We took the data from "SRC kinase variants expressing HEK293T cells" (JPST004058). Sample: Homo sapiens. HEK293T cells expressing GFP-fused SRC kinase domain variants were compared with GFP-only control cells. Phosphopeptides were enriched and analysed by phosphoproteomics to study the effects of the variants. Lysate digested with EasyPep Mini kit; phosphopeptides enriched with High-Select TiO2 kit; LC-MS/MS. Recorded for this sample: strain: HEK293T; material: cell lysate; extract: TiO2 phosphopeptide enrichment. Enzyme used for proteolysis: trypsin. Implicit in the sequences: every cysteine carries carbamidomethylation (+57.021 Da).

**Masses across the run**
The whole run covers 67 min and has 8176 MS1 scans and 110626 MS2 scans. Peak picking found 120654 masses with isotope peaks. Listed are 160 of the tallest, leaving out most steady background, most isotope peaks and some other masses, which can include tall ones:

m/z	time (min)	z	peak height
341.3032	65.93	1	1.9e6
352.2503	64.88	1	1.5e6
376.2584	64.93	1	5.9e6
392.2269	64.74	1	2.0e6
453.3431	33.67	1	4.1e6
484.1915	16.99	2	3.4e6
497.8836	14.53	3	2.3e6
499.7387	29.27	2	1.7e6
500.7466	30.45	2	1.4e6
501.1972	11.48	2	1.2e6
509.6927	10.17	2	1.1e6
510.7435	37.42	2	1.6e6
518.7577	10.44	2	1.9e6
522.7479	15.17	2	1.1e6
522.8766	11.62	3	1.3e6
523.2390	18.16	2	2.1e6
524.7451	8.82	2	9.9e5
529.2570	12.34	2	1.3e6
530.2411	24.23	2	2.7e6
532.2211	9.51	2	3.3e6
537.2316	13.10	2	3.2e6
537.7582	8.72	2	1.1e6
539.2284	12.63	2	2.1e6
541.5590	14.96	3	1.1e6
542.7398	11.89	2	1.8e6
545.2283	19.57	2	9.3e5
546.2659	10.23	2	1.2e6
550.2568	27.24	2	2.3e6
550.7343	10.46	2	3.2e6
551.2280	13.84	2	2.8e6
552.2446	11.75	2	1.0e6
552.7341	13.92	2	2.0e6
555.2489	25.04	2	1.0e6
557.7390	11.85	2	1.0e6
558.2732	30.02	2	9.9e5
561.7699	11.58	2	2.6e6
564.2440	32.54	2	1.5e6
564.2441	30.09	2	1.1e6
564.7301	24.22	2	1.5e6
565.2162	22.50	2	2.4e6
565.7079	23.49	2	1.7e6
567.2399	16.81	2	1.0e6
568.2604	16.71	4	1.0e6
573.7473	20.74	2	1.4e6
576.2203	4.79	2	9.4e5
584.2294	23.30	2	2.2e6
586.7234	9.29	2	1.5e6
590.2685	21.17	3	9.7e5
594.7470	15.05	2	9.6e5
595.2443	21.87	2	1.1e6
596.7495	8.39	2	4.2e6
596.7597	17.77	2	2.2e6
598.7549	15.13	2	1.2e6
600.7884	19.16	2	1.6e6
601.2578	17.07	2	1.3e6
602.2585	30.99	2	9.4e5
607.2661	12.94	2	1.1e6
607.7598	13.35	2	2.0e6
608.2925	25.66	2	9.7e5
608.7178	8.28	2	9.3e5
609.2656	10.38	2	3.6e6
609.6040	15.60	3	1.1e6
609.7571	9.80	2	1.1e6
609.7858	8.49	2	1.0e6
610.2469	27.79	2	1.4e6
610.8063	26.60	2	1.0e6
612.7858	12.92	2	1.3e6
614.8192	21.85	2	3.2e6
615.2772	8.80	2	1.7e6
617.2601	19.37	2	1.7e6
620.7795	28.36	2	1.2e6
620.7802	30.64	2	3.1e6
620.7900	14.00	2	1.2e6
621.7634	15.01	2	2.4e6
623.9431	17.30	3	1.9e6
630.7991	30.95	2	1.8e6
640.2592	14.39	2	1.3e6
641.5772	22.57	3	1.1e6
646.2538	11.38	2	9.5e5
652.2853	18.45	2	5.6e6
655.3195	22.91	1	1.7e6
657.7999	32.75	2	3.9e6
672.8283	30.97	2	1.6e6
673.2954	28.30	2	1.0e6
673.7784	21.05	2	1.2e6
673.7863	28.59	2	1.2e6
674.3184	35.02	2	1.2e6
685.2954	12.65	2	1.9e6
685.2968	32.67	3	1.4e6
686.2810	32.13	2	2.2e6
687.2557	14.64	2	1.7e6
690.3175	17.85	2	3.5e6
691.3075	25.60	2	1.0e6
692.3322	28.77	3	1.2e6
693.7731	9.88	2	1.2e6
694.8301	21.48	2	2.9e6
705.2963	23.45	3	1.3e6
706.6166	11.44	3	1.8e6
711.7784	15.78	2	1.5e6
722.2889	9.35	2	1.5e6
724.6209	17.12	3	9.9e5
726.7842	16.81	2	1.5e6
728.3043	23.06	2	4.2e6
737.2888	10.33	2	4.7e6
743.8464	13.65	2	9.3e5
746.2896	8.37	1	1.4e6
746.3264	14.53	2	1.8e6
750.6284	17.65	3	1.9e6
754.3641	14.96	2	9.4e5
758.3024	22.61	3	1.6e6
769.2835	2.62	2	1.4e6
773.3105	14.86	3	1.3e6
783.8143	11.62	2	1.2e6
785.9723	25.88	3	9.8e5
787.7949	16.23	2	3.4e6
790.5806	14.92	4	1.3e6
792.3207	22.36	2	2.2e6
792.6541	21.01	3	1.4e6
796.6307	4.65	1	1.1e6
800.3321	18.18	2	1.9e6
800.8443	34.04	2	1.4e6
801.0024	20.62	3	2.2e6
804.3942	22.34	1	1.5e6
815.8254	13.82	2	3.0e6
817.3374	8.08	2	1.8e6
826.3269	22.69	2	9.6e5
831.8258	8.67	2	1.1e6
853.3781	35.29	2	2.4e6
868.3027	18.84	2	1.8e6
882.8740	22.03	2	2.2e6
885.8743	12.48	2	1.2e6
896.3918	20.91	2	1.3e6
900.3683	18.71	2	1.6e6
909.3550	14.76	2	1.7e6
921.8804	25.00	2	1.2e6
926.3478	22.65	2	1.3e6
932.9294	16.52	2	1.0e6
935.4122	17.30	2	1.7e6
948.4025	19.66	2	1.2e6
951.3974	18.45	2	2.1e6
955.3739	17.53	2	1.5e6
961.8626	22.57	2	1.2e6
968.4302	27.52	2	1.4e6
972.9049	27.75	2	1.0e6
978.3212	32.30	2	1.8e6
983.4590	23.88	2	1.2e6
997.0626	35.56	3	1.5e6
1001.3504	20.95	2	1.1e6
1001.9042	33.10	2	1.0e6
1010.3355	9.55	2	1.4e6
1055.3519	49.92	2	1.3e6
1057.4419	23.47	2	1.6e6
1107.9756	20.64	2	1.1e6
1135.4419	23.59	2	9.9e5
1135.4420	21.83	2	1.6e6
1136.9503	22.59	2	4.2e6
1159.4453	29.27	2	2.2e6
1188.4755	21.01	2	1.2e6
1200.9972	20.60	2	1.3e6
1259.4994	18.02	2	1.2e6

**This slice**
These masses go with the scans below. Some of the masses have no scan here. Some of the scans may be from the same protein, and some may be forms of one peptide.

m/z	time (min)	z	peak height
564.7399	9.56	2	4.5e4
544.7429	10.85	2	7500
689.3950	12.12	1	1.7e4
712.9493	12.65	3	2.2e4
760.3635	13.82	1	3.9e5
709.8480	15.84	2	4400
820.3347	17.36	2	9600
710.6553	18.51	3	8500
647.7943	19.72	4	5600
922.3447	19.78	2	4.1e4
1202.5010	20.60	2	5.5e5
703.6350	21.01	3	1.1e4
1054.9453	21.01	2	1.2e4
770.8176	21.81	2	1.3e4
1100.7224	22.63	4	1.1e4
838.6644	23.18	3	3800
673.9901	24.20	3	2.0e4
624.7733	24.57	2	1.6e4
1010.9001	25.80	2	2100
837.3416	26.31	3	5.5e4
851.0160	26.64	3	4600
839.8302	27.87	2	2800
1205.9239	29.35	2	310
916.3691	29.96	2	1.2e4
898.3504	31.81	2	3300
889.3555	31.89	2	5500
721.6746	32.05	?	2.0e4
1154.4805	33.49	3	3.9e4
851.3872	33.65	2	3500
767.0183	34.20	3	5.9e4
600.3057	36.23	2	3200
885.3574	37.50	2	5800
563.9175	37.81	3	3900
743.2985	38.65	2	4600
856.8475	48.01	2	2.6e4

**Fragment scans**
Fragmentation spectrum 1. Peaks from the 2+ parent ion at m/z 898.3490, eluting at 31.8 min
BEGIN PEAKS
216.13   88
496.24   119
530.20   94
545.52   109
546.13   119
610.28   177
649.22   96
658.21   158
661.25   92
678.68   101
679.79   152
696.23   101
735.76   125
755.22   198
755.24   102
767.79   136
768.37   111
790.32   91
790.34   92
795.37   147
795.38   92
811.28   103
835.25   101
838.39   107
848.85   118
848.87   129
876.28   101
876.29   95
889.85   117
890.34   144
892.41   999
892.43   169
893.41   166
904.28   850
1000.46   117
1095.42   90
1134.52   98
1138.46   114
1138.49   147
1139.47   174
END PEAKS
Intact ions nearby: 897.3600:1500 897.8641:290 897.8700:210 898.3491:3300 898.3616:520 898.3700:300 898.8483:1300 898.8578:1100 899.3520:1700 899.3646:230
Candidate sequences: {"Y(+79.97)ADDIDMPGQNFDSK": "90%"}
Fragment ions: 496.24 (y(4)); 610.28 (y(5)); 795.37 (y(7)); 892.41 (y(8)); 1138.49 (y(10)); 658.21 (b(5)); 904.28 (b(7)); 216.13 (y(2)-H2O); 755.22 (b(6)-H2O); 876.29 (a(7))

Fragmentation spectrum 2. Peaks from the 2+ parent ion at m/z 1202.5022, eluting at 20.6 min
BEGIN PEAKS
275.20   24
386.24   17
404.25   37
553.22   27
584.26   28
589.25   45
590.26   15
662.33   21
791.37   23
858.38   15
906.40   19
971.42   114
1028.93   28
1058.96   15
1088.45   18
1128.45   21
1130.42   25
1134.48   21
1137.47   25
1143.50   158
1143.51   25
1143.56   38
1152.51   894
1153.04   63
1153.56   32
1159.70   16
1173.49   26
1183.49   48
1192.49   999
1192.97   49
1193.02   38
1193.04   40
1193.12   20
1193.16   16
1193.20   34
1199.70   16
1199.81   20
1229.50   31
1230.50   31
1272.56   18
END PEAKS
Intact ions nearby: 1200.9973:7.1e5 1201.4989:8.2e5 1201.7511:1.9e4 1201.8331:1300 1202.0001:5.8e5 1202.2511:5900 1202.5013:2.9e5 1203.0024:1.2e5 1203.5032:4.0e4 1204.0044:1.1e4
Candidate sequences: no peptide assigned

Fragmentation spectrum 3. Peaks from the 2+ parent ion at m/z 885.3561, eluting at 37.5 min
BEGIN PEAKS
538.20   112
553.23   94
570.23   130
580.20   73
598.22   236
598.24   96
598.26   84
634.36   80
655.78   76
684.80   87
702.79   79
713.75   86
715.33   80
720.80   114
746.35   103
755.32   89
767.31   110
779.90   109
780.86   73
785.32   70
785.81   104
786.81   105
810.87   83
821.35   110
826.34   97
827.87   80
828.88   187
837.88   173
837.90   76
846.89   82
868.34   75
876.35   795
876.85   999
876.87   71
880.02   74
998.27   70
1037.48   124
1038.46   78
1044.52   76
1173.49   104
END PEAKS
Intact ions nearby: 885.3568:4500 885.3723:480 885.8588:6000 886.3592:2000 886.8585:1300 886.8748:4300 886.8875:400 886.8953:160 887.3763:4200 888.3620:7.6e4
Candidate sequences: {"EAMEHPY(+79.97)FY(+79.97)PVVK": "60%", "something unlisted": "40%"}
Fragment ions: 785.32 (y(11) 2+); 598.22 (b(5)); 570.23 (a(5)); 876.35 (precursor-H2O 2+); 876.85 (precursor-NH3 2+); 785.81 (y(11) 2+ isotope)

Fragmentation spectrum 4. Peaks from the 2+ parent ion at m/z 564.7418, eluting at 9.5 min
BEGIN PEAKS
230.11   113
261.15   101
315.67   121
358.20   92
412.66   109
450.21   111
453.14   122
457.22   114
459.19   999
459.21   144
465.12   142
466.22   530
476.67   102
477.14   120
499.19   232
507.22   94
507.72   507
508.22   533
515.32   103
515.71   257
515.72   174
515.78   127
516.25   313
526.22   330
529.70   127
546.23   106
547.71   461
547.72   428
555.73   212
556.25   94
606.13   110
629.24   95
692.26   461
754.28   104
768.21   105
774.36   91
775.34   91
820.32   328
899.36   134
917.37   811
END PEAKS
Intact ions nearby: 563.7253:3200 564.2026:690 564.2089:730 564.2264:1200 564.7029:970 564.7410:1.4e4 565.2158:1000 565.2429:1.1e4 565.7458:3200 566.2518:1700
Candidate sequences: {"NPPGASTY(+79.97)NK": "98%"}
Fragment ions: 261.15 (y(2)); 692.26 (y(5)); 820.32 (y(7)); 917.37 (y(8)); 459.19 (y(8) 2+); 507.72 (y(9) 2+); 899.36 (y(8)-H2O); 507.22 (b(6)-NH3); 555.73 (precursor-H2O 2+); 508.22 (y(9) 2+ isotope)

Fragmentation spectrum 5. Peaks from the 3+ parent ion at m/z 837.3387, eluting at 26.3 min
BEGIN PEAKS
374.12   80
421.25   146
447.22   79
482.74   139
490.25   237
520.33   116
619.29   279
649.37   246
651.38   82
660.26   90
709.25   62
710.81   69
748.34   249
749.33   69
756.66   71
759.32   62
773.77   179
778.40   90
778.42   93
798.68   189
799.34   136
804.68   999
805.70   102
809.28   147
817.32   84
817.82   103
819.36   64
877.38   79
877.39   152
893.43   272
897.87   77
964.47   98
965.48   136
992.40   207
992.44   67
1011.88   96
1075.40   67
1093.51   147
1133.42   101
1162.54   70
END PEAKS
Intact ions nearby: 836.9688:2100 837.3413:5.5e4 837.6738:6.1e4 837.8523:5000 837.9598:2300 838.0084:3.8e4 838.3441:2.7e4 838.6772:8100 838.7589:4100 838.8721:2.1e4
Candidate sequences: {"ARQEEGADASEEDPT(+79.97)PAGEEDVK": "50%", "ARQEEGADAS(+79.97)EEDPTPAGEEDVK": "10%", "something unlisted": "40%"}
Too few site-determining ions to place the modification firmly.
Fragment ions (best match): 490.25 (y(4)); 619.29 (y(5)); 1075.40 (b(20) 2+); 1133.42 (y(21)-NH3 2+); 804.68 (precursor-H3PO4 3+); 374.12 (int. EED)

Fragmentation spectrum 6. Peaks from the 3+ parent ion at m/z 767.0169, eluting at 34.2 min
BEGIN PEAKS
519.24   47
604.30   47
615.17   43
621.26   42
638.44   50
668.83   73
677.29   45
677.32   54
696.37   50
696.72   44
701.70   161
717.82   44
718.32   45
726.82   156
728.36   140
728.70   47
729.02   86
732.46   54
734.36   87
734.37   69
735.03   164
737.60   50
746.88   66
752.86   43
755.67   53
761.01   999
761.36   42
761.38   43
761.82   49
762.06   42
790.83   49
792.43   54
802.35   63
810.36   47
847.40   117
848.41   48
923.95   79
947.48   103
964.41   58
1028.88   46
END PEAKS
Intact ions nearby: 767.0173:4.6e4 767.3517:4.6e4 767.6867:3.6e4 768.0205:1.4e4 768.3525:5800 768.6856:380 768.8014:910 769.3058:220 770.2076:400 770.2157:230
Candidate sequences: no peptide assigned

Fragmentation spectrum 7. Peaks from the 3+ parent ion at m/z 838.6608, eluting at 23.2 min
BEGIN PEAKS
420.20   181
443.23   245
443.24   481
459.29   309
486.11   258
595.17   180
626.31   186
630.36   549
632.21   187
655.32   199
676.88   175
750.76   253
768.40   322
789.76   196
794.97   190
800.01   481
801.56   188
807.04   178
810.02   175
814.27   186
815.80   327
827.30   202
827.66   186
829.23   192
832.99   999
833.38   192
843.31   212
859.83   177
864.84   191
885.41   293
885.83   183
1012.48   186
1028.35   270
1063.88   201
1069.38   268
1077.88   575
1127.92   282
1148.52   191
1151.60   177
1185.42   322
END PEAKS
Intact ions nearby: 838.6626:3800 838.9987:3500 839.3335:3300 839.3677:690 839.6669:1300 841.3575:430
Candidate sequences: no confident match

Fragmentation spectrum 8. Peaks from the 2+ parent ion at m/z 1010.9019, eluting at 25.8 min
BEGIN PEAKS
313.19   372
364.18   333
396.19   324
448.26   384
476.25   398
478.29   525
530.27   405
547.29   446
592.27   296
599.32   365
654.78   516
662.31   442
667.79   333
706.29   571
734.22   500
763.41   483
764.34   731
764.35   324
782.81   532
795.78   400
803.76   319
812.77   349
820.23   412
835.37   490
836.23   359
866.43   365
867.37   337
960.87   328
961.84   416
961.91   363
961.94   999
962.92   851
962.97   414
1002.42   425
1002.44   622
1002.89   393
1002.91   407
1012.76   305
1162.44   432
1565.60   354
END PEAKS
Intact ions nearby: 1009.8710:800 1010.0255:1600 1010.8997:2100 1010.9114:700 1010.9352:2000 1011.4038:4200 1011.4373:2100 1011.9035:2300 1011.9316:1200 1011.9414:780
Candidate sequences: {"LAQYADVT(+79.97)DEEDEADEK": "85%", "something unlisted": "15%"}
Fragment ions: 706.29 (y(6)); 313.19 (b(3)); 476.25 (b(4)); 547.29 (b(5)); 662.31 (b(6)); 1162.44 (y(10)-H3PO4); 530.27 (b(5)-NH3); 448.26 (a(4)); 961.91 (precursor-H3PO4 2+)

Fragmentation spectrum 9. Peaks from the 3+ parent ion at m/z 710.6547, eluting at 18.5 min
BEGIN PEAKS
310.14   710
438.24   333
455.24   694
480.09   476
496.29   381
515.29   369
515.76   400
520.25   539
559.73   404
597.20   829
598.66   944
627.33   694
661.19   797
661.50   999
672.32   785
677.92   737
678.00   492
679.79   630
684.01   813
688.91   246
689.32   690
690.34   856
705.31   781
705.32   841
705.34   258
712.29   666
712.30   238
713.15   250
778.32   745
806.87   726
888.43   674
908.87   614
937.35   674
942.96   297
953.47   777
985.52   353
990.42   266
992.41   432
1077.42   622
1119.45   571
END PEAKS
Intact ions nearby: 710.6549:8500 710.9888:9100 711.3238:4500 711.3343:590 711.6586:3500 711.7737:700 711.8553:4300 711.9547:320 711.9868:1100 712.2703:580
Candidate sequences: {"RPLEMEQQQAY(+79.97)RPEM(+15.99)K": "90%"}
Fragment ions: 520.25 (y(4)); 990.42 (y(7)); 559.73 (y(8) 2+); 496.29 (b(4)); 627.33 (b(5)); 992.41 (b(15) 2+); 678.00 (precursor-H3PO4 3+); 689.32 (precursor-CH4SO 3+)

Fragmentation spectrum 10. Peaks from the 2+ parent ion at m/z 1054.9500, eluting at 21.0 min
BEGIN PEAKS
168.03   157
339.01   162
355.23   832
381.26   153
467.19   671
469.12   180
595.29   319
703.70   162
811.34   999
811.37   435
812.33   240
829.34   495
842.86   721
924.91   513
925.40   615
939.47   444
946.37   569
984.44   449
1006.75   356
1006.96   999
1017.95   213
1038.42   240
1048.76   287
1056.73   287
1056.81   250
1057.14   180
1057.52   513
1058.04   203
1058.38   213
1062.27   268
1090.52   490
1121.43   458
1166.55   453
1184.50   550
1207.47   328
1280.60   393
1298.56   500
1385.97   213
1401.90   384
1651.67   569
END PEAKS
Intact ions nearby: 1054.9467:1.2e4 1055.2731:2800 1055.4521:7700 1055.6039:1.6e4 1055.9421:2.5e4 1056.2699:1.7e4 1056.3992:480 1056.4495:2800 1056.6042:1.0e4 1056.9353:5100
Candidate sequences: {"TCPVHESPSGIDTSETS(+79.97)PK": "40%", "TCPVHESPSGIDTSET(+79.97)SPK": "10%", "TCPVHESPSGIDTS(+79.97)ETSPK": "5%", "something unlisted": "45%"}
Too few site-determining ions to place the modification firmly.
Fragment ions (best match): 829.34 (y(7)); 1298.56 (y(12)); 1651.67 (y(15)); 811.34 (b(7)); 1184.50 (y(11)-NH3)

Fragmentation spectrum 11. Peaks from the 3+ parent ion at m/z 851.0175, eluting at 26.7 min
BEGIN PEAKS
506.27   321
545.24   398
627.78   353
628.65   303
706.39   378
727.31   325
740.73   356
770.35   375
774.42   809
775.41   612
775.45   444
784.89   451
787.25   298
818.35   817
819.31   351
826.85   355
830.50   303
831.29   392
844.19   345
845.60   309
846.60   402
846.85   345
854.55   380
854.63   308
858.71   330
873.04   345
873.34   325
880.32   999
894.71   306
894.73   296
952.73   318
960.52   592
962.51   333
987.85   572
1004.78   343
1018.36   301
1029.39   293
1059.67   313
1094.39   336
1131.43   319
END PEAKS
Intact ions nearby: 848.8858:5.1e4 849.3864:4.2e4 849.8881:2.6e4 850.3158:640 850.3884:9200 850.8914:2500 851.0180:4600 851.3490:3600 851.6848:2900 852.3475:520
Candidate sequences: unidentified

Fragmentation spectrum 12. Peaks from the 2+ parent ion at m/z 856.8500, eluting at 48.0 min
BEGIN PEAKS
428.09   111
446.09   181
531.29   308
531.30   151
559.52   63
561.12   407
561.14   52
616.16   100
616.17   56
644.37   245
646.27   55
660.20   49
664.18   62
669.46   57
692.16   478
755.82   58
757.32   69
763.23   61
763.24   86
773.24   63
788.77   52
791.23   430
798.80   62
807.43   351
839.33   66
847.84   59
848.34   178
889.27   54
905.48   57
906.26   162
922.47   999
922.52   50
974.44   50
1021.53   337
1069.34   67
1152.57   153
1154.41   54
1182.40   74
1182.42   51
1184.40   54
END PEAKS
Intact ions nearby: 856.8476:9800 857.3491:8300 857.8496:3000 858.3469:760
Candidate sequences: {"SDY(+79.97)DMVDYLNELR": "99%"}
Fragment ions: 531.29 (y(4)); 644.37 (y(5)); 807.43 (y(6)); 922.47 (y(7)); 1021.53 (y(8)); 1152.57 (y(9)); 755.82 (y(11) 2+); 446.09 (b(3)); 561.12 (b(4)); 692.16 (b(5)); 791.23 (b(6)); 906.26 (b(7)); 1182.40 (b(9)); 763.23 (a(6)); 1154.41 (a(9)); 847.84 (precursor-H2O 2+)

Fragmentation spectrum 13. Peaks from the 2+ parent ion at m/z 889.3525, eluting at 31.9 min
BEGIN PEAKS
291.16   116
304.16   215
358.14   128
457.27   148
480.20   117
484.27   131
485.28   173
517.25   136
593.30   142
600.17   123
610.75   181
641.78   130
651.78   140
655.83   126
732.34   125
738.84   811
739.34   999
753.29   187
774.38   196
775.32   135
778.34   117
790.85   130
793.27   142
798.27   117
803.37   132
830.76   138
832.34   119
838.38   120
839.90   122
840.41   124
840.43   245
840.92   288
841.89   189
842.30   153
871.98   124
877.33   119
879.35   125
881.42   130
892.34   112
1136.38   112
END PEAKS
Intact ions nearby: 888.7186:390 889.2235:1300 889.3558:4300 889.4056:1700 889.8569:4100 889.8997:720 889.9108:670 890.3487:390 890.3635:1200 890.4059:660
Candidate sequences: {"LEQLCEEFS(+79.97)EEER": "90%"}
Fragment ions: 304.16 (y(2)); 484.27 (b(4)); 778.34 (y(6)-H3PO4)

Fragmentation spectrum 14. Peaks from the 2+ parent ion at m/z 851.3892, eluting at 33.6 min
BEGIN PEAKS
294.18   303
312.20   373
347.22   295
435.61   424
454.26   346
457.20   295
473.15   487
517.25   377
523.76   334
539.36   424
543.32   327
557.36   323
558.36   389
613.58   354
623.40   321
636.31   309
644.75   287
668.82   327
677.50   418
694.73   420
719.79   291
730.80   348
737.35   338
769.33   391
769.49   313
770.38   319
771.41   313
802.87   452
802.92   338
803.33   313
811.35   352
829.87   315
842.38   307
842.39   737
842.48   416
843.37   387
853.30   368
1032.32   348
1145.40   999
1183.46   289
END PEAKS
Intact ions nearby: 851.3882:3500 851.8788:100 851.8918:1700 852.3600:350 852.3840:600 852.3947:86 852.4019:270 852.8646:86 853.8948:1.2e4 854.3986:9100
Candidate sequences: {"RSTY(+79.97)NY(+79.97)SLPITVK": "50%", "RS(+79.97)TYNY(+79.97)SLPITVK": "10%", "RSTYNY(+79.97)S(+79.97)LPITVK": "10%", "RST(+79.97)YNY(+79.97)SLPITVK": "10%", "something unlisted": "20%"}
Too few site-determining ions to place the modification firmly.
Fragment ions (best match): 347.22 (y(3)); 557.36 (y(5)); 473.15 (b(6) 2+); 1032.32 (b(7)); 1145.40 (b(8)); 539.36 (y(5)-H2O); 719.79 (b(11)-H2O 2+); 769.33 (b(12)-H2O 2+); 842.38 (precursor-H2O 2+)

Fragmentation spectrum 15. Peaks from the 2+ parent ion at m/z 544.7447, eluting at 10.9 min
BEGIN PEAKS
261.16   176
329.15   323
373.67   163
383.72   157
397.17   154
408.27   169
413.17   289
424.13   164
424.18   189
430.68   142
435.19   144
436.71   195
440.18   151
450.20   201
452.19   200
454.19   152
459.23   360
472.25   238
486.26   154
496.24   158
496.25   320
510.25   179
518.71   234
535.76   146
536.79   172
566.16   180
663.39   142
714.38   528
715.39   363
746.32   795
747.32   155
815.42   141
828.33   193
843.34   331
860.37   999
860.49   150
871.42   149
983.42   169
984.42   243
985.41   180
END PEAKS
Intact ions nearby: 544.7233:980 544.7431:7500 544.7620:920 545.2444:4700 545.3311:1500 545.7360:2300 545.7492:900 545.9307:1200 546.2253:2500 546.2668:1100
Candidate sequences: {"DLNCNPNNK": "98%"}
Fragment ions: 261.16 (y(2)); 472.25 (y(4)); 746.32 (y(6)); 373.67 (y(6) 2+); 860.37 (y(7)); 430.68 (y(7) 2+); 828.33 (b(7)); 843.34 (y(7)-NH3)

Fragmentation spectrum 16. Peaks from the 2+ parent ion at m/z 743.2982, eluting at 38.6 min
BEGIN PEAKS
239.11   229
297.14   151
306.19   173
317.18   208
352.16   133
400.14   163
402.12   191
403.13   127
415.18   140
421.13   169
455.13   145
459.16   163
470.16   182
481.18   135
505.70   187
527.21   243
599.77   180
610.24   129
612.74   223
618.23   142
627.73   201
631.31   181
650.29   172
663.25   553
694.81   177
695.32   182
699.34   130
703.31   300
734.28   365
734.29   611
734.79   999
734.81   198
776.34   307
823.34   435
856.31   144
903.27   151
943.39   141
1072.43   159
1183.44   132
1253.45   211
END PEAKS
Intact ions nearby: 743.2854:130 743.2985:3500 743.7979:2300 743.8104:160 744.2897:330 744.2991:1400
Candidate sequences: {"HTLDY(+79.97)IWY(+79.97)SK": "75%", "HT(+79.97)LDYIWY(+79.97)SK": "10%", "something unlisted": "15%"}
Too few site-determining ions to place the modification firmly.
Fragment ions (best match): 663.25 (y(4)); 776.34 (y(5)); 239.11 (b(2)); 823.34 (b(6)); 459.16 (y(3)-H2O); 734.29 (precursor-H2O 2+); 734.79 (precursor-NH3 2+)

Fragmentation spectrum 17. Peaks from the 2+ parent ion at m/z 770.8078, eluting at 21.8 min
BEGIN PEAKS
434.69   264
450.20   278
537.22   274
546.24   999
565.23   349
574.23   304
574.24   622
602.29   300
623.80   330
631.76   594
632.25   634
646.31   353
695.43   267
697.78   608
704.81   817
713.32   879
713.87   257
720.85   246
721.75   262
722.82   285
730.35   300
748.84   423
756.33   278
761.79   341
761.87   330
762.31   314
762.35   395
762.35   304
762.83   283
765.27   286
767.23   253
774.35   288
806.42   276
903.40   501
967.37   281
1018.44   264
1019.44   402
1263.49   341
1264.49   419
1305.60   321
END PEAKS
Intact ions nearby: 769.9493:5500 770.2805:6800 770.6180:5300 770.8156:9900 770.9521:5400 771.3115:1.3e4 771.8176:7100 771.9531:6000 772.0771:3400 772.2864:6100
Candidate sequences: {"FMDEDEEVY(+79.97)KR": "99%"}
Fragment ions: 546.24 (y(3)); 774.35 (y(5)); 903.40 (y(6)); 1018.44 (y(7)); 574.24 (y(8) 2+); 631.76 (y(9) 2+); 756.33 (y(5)-H2O); 565.23 (y(8)-H2O 2+); 761.79 (precursor-H2O 2+)

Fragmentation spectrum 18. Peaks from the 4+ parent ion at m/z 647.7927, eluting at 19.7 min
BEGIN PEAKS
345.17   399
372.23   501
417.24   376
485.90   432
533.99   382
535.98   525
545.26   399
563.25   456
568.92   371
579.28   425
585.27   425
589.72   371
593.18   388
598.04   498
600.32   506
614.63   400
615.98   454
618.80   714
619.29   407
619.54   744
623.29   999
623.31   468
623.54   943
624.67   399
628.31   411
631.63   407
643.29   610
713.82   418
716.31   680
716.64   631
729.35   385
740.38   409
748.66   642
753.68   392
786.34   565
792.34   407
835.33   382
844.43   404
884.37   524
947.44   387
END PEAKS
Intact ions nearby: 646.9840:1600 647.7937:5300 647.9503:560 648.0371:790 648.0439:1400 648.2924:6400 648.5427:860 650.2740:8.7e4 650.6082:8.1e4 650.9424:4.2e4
Candidate sequences: {"SKEPHELVGSS(+79.97)PHREAS(+79.97)PMPGAK": "75%", "SKEPHELVGS(+79.97)SPHREAS(+79.97)PMPGAK": "10%", "something unlisted": "15%"}
Too few site-determining ions to place the modification firmly.
Fragment ions (best match): 372.23 (y(4)); 600.32 (y(6)); 884.37 (y(16) 2+); 716.31 (y(19) 3+); 748.66 (y(20) 3+); 345.17 (b(3)); 579.28 (b(5)); 740.38 (y(8)-H3PO4); 713.82 (y(13)-H3PO4 2+); 623.29 (precursor-H3PO4 4+); 643.29 (precursor-H2O 4+); 623.54 (precursor-H3PO4 4+ isotope)

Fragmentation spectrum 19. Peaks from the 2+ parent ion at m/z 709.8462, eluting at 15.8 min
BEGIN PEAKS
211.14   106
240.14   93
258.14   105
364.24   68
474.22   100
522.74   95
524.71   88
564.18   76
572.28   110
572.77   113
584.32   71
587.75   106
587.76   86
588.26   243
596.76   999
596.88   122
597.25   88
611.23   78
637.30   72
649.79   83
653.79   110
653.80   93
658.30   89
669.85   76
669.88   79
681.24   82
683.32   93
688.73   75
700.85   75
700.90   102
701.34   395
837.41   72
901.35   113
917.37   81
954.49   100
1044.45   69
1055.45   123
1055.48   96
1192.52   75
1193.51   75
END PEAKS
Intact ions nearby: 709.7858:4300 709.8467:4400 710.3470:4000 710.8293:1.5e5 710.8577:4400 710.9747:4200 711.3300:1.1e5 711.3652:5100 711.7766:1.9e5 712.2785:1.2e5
Candidate sequences: {"LLHTQY(+79.97)HAVEK": "90%"}
Fragment ions: 1055.45 (y(8)); 1192.52 (y(9)); 596.76 (y(9) 2+); 364.24 (b(3)); 1044.45 (b(8)); 522.74 (b(8) 2+); 572.28 (b(9) 2+); 258.14 (y(2)-H2O); 587.75 (y(9)-H2O 2+); 700.85 (precursor-H2O 2+); 701.34 (precursor-NH3 2+)

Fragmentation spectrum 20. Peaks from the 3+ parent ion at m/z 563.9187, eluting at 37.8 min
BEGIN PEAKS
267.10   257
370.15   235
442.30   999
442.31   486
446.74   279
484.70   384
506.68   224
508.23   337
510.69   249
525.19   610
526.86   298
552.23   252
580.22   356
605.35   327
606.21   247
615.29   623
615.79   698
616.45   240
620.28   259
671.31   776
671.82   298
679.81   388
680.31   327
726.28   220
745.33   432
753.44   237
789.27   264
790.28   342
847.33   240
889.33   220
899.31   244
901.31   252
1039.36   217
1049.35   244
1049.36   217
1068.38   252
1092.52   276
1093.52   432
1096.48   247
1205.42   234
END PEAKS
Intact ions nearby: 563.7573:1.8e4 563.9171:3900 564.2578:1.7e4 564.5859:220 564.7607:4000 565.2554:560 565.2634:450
Candidate sequences: {"EAMEHPY(+79.97)FYPVVK": "95%"}
Fragment ions: 442.31 (y(4)); 605.35 (y(5)); 1092.52 (y(8)); 615.29 (y(9) 2+); 679.81 (y(10) 2+); 745.33 (y(11) 2+); 671.31 (y(10)-NH3 2+); 580.22 (b(5)-H2O); 615.79 (y(9) 2+ isotope)

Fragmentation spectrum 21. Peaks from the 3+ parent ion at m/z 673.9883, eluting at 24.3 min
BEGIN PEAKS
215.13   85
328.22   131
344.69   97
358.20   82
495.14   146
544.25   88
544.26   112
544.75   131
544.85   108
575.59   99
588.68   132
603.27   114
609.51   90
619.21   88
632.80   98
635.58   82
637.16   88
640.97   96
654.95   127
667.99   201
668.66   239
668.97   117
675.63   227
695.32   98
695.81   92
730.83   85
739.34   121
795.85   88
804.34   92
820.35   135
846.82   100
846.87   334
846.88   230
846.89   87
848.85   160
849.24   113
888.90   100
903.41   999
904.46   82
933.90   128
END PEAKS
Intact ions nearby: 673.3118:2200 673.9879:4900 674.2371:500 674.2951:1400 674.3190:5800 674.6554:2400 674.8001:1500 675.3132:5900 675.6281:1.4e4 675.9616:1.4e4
Candidate sequences: {"TLLSESSSQSSKS(+79.97)PSLSSK": "30%", "TLLSESSSQSSKSPS(+79.97)LSSK": "5%", "TLLSESSSQSSKSPSLS(+79.97)SK": "5%", "TLLSESSSQSSKSPSLSS(+79.97)K": "5%", "something unlisted": "55%"}
Too few site-determining ions to place the modification firmly.
Fragment ions (best match): 544.25 (y(10) 2+); 695.32 (y(13) 2+); 846.87 (y(16) 2+); 903.41 (y(17) 2+); 328.22 (b(3)); 667.99 (precursor-H2O 3+)

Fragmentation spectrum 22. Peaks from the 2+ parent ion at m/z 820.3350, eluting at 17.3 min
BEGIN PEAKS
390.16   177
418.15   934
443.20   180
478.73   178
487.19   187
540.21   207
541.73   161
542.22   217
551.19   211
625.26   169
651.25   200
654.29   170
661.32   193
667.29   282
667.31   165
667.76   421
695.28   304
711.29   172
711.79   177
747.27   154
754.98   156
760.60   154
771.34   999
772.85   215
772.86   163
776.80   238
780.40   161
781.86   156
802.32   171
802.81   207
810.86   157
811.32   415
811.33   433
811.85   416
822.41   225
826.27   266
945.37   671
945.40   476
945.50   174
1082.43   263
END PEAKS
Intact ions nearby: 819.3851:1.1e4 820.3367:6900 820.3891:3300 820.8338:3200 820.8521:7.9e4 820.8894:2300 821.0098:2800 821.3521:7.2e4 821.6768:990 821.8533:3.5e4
Candidate sequences: {"AFSHDHPTDVDY(+79.97)R": "99%"}
Fragment ions: 418.15 (y(2)); 747.27 (y(5)); 945.37 (y(7)); 1082.43 (y(8)); 541.73 (y(8) 2+); 667.76 (y(10) 2+); 711.29 (y(11) 2+); 443.20 (b(4)); 695.28 (b(6)); 540.21 (b(5)-H2O); 667.29 (a(6)); 771.34 (precursor-H3PO4 2+); 811.32 (precursor-H2O 2+); 711.79 (y(11) 2+ isotope)

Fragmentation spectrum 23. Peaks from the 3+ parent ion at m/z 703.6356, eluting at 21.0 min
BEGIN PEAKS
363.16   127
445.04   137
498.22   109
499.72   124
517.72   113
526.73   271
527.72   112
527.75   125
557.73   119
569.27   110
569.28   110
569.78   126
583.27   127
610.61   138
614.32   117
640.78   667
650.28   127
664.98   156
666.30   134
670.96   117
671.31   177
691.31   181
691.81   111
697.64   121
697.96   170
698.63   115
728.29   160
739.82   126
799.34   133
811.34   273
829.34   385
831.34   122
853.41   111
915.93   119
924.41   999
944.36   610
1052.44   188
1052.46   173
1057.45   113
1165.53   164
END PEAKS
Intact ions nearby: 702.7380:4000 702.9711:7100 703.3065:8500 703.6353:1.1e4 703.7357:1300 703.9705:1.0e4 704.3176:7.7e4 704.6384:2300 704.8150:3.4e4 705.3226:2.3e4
Candidate sequences: {"TCPVHESPSGIDTSETS(+79.97)PK": "75%", "TCPVHESPSGIDTSET(+79.97)SPK": "10%", "something unlisted": "15%"}
Too few site-determining ions to place the modification firmly.
Fragment ions (best match): 728.29 (y(6)); 829.34 (y(7)); 944.36 (y(8)); 1057.45 (y(9)); 557.73 (y(10) 2+); 924.41 (y(17) 2+); 811.34 (b(7)); 498.22 (b(9) 2+); 1052.44 (b(10)); 526.73 (b(10) 2+); 1165.53 (b(11)); 583.27 (b(11) 2+); 640.78 (b(12) 2+); 691.31 (b(13) 2+); 799.34 (b(15) 2+); 517.72 (b(10)-H2O 2+); 697.64 (precursor-H2O 3+); 697.96 (precursor-NH3 3+)

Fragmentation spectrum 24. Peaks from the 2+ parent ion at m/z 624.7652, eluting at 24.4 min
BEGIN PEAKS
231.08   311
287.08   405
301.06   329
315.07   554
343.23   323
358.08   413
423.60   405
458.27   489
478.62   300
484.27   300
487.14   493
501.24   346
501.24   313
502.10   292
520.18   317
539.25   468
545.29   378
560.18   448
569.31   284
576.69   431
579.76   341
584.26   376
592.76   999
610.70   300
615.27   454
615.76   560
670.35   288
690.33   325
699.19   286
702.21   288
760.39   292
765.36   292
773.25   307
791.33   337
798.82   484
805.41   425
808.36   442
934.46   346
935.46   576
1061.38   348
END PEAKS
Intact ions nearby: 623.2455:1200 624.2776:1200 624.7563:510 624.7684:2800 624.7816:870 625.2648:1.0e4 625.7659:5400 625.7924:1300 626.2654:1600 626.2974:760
Candidate sequences: {"AY(+79.97)EM(+15.99)LSDPVK": "90%"}
Fragment ions: 343.23 (y(3)); 545.29 (y(5)); 805.41 (y(7)); 934.46 (y(8)); 315.07 (b(2)); 773.25 (b(6)-H2O); 287.08 (a(2)); 592.76 (precursor-CH4SO 2+); 615.76 (precursor-H2O 2+)

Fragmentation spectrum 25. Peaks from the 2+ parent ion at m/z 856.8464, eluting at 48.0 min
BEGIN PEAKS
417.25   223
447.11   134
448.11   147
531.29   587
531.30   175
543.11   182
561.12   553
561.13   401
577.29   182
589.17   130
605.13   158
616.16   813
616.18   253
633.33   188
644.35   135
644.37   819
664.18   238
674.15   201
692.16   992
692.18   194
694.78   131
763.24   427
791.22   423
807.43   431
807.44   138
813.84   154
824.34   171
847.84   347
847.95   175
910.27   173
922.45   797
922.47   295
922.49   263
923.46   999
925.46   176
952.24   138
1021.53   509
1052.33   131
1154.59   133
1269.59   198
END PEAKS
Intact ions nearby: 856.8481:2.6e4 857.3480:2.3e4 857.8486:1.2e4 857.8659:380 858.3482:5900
Same precursor as scan 12 and at about the same time. The peaks in common include scan 12's b(4), b(5), b(6), y(4), y(5), y(6), y(7) and y(8).
Candidate sequences: {"SDY(+79.97)DMVDYLNELR": "99%"}
Fragment ions: 417.25 (y(3)); 531.29 (y(4)); 644.37 (y(5)); 807.43 (y(6)); 922.47 (y(7)); 1021.53 (y(8)); 561.12 (b(4)); 692.16 (b(5)); 791.22 (b(6)); 543.11 (b(4)-H2O); 674.15 (b(5)-H2O); 763.24 (a(6)); 847.84 (precursor-H2O 2+); 589.17 (int. Y(+79.97)DMV); 605.13 (int. DY(+79.97)DM)

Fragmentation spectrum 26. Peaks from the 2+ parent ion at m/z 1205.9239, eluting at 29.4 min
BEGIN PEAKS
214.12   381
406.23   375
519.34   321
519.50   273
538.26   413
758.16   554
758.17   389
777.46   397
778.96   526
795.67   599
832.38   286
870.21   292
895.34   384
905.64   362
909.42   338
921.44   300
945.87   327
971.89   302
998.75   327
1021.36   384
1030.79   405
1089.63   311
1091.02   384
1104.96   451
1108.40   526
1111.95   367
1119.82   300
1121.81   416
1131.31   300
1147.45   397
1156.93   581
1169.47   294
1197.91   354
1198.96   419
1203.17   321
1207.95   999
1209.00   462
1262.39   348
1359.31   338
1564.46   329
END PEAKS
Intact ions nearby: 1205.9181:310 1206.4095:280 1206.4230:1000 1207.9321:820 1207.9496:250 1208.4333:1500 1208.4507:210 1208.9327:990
Candidate sequences: {"CDS(+79.97)EGEEDEEDMEPCLTGTK": "55%", "something unlisted": "45%"}
Fragment ions: 406.23 (y(4)); 758.17 (b(6)); 1156.93 (precursor-H3PO4 2+)

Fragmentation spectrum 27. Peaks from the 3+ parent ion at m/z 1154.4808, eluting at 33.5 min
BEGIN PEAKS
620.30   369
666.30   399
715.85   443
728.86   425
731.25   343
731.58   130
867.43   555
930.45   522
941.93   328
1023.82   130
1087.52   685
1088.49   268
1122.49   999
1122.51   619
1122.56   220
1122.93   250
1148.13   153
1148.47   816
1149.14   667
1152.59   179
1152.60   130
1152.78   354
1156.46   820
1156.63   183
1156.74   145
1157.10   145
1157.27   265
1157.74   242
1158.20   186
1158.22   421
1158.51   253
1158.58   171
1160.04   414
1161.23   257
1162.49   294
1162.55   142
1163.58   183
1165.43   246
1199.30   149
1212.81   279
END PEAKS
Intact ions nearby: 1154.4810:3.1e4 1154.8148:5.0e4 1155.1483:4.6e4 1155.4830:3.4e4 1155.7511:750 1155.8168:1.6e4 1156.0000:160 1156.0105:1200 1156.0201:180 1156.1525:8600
Candidate sequences: {"FVGQFGFFEASCEWHQWTCY(+79.97)PQNLVPF": "15%", "EIWECLVTGQDVCELDREMCFEWFT(+79.97)K at M+1": "15%", "EIWECLVTGQ(+0.98)DVCELDREMCFEWFT(+79.97)K": "5%", "EIWECLVT(+79.97)GQDVCELDREMCFEWFTK at M+1": "5%", "something unlisted": "60%"}
Fragment ions (best match): 1122.93 (y(16) 2+); 930.45 (b(8)); 1148.47 (precursor-H2O 3+)

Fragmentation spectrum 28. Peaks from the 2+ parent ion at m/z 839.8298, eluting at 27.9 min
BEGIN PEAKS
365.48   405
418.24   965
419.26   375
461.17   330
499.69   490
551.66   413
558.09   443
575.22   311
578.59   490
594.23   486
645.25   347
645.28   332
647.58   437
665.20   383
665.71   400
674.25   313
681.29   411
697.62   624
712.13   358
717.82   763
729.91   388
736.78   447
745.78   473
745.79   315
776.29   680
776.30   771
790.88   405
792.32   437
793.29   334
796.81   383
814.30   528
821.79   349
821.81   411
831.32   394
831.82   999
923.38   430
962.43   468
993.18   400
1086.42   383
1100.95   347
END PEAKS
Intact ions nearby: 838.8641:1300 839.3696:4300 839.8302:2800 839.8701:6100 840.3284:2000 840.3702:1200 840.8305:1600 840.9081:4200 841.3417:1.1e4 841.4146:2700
Candidate sequences: {"STQEM(+15.99)YFY(+79.97)DGVSR": "90%"}
Fragment ions: 418.24 (y(4)); 776.30 (y(6)); 923.38 (y(7)); 1086.42 (y(8)); 745.79 (y(11) 2+); 736.78 (y(11)-H2O 2+); 575.22 (b(5)-H2O); 831.32 (precursor-NH3 2+)

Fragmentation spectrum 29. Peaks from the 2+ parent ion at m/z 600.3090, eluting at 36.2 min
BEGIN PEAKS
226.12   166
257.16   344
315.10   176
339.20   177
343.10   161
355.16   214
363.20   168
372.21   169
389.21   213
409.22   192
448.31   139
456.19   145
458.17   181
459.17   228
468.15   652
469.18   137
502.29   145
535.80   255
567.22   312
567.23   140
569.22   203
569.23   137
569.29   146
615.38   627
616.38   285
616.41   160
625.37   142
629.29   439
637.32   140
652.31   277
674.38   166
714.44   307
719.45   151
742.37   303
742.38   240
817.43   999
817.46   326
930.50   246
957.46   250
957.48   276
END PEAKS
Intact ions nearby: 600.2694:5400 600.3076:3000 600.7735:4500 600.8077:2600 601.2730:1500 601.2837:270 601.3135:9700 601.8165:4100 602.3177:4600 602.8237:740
Candidate sequences: {"ELY(+79.97)VILNQK": "99%"}
Fragment ions: 389.21 (y(3)); 502.29 (y(4)); 615.38 (y(5)); 714.44 (y(6)); 957.48 (y(7)); 257.16 (y(2)-H2O); 468.15 (b(3)-H2O); 567.22 (b(4)-H2O); 458.17 (a(3))

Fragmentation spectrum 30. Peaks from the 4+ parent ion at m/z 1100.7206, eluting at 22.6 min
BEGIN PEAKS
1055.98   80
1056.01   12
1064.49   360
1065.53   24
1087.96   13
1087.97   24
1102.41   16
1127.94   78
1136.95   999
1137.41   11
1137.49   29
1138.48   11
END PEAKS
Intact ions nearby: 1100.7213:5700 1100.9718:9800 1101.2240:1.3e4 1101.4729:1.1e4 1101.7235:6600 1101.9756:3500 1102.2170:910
Candidate sequences: no reliable match

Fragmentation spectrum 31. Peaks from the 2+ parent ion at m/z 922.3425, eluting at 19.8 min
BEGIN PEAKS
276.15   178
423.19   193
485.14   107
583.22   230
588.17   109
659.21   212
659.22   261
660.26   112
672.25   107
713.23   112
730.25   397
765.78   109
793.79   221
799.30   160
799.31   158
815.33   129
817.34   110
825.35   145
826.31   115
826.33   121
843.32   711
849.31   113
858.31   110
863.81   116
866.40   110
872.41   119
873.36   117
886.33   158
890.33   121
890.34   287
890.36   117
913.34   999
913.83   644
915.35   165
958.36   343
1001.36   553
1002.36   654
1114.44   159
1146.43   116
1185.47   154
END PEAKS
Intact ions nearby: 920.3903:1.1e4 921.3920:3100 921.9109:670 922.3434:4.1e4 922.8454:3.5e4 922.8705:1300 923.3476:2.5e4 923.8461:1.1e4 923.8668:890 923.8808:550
Candidate sequences: {"AGEGTY(+79.97)ALDSESCM(+15.99)EK": "98%"}
Fragment ions: 276.15 (y(2)); 423.19 (y(3)); 583.22 (y(4)); 799.30 (y(6)); 886.33 (y(7)); 1001.36 (y(8)); 1114.44 (y(9)); 1185.47 (y(10)); 793.79 (y(13) 2+); 858.31 (y(14) 2+); 659.21 (b(6)); 730.25 (b(7)); 843.32 (b(8)); 958.36 (b(9)); 826.31 (y(14)-CH4SO 2+); 849.31 (y(14)-H2O 2+); 815.33 (a(8)); 873.36 (precursor-H3PO4 2+); 890.34 (precursor-CH4SO 2+); 913.34 (precursor-H2O 2+); 913.83 (precursor-NH3 2+); 1002.36 (y(8) isotope)

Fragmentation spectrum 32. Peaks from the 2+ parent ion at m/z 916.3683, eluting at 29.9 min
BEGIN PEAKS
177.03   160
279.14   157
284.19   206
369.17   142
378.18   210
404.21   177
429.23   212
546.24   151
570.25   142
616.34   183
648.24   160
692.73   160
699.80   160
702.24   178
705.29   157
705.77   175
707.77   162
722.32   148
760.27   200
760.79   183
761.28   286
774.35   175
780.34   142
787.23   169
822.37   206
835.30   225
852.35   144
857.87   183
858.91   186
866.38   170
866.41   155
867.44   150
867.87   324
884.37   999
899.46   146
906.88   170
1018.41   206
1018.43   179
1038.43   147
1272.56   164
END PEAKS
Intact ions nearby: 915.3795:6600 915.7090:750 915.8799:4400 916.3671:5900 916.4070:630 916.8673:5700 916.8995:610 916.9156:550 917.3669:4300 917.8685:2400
Relative to scan 17, this peptide measures about 291.12 Da heavier. Shared peaks include scan 17's y(3), y(5) and y(7).
Candidate sequences: {"GAFFM(+15.99)DEDEEVY(+79.97)KR": "90%"}
Fragment ions: 546.24 (y(3)); 774.35 (y(5)); 1018.43 (y(7)); 852.35 (y(12) 2+); 570.25 (b(5)); 884.37 (precursor-CH4SO 2+)

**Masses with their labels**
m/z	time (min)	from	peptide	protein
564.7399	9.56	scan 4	NPPGASTY(+79.97)NK	HNRNPUL1
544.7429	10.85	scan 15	DLNCNPNNK	TBC1D4
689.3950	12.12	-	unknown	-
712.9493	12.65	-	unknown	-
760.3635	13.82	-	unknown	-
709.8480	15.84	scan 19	LLHTQY(+79.97)HAVEK	CIAO3
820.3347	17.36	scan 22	AFSHDHPTDVDY(+79.97)R	PES1
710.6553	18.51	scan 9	RPLEMEQQQAY(+79.97)RPEM(+15.99)K	HNRNPUL1
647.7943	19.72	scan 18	SKEPHELVGSS(+79.97)PHREAS(+79.97)PMPGAK (uncertain)	GON4L, if the peptide is right
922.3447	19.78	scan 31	AGEGTY(+79.97)ALDSESCM(+15.99)EK	PES1
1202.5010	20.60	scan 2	unknown	-
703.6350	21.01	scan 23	TCPVHESPSGIDTSETS(+79.97)PK (site uncertain)	GON4L
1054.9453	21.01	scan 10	TCPVHESPSGIDTSETS(+79.97)PK (only a guess)	GON4L, if the peptide is right
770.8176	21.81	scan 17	FMDEDEEVY(+79.97)KR	MFAP1
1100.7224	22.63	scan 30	unknown	-
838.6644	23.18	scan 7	unknown	-
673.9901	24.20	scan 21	TLLSESSSQSSKS(+79.97)PSLSSK (only a guess)	USP24, if the peptide is right
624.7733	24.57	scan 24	AY(+79.97)EM(+15.99)LSDPVK	DNAJC2
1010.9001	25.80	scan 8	LAQYADVT(+79.97)DEEDEADEK	CCDC43
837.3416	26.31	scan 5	ARQEEGADASEEDPT(+79.97)PAGEEDVK (uncertain)	ERICH1, if the peptide is right
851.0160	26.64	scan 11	unknown	-
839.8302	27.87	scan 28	STQEM(+15.99)YFY(+79.97)DGVSR	ERICH1
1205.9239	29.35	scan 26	CDS(+79.97)EGEEDEEDMEPCLTGTK (uncertain)	ARID4A, if the peptide is right
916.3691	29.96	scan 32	GAFFM(+15.99)DEDEEVY(+79.97)KR	MFAP1
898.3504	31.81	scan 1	Y(+79.97)ADDIDMPGQNFDSK	SLU7
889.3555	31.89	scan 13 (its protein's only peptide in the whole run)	LEQLCEEFS(+79.97)EEER	GGNBP2 (rests on one peptide)
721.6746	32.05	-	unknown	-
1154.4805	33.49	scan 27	FVGQFGFFEASCEWHQWTCY(+79.97)PQNLVPF (only a guess)	-
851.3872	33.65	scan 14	RSTY(+79.97)NY(+79.97)SLPITVK (uncertain)	GTF3C5, if the peptide is right
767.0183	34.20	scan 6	unknown	-
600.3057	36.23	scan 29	ELY(+79.97)VILNQK	CCZ1
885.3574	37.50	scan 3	EAMEHPY(+79.97)FY(+79.97)PVVK (uncertain)	CSNK2A2, if the peptide is right
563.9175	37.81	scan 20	EAMEHPY(+79.97)FYPVVK	CSNK2A2
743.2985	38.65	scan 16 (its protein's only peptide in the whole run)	HTLDY(+79.97)IWY(+79.97)SK (site uncertain)	NOCT (rests on one peptide)
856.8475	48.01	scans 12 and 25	SDY(+79.97)DMVDYLNELR	KPNB1

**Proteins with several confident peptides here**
- Scans 4 and 9: 2 peptides of Heterogeneous nuclear ribonucleoprotein U-like protein 1 (HNRNPUL1, Q9BUJ2). These scans cover residues 127-142 and 722-731 of its 856 residues.
- Scans 17 and 32: 2 peptides of Microfibrillar-associated protein 1 (MFAP1, P55081). These scans cover residues 345-358 of its 439 residues.
- Scans 22 and 31: 2 peptides of Pescadillo homolog (PES1, O00541). These scans cover residues 206-218 and 260-275 of its 588 residues.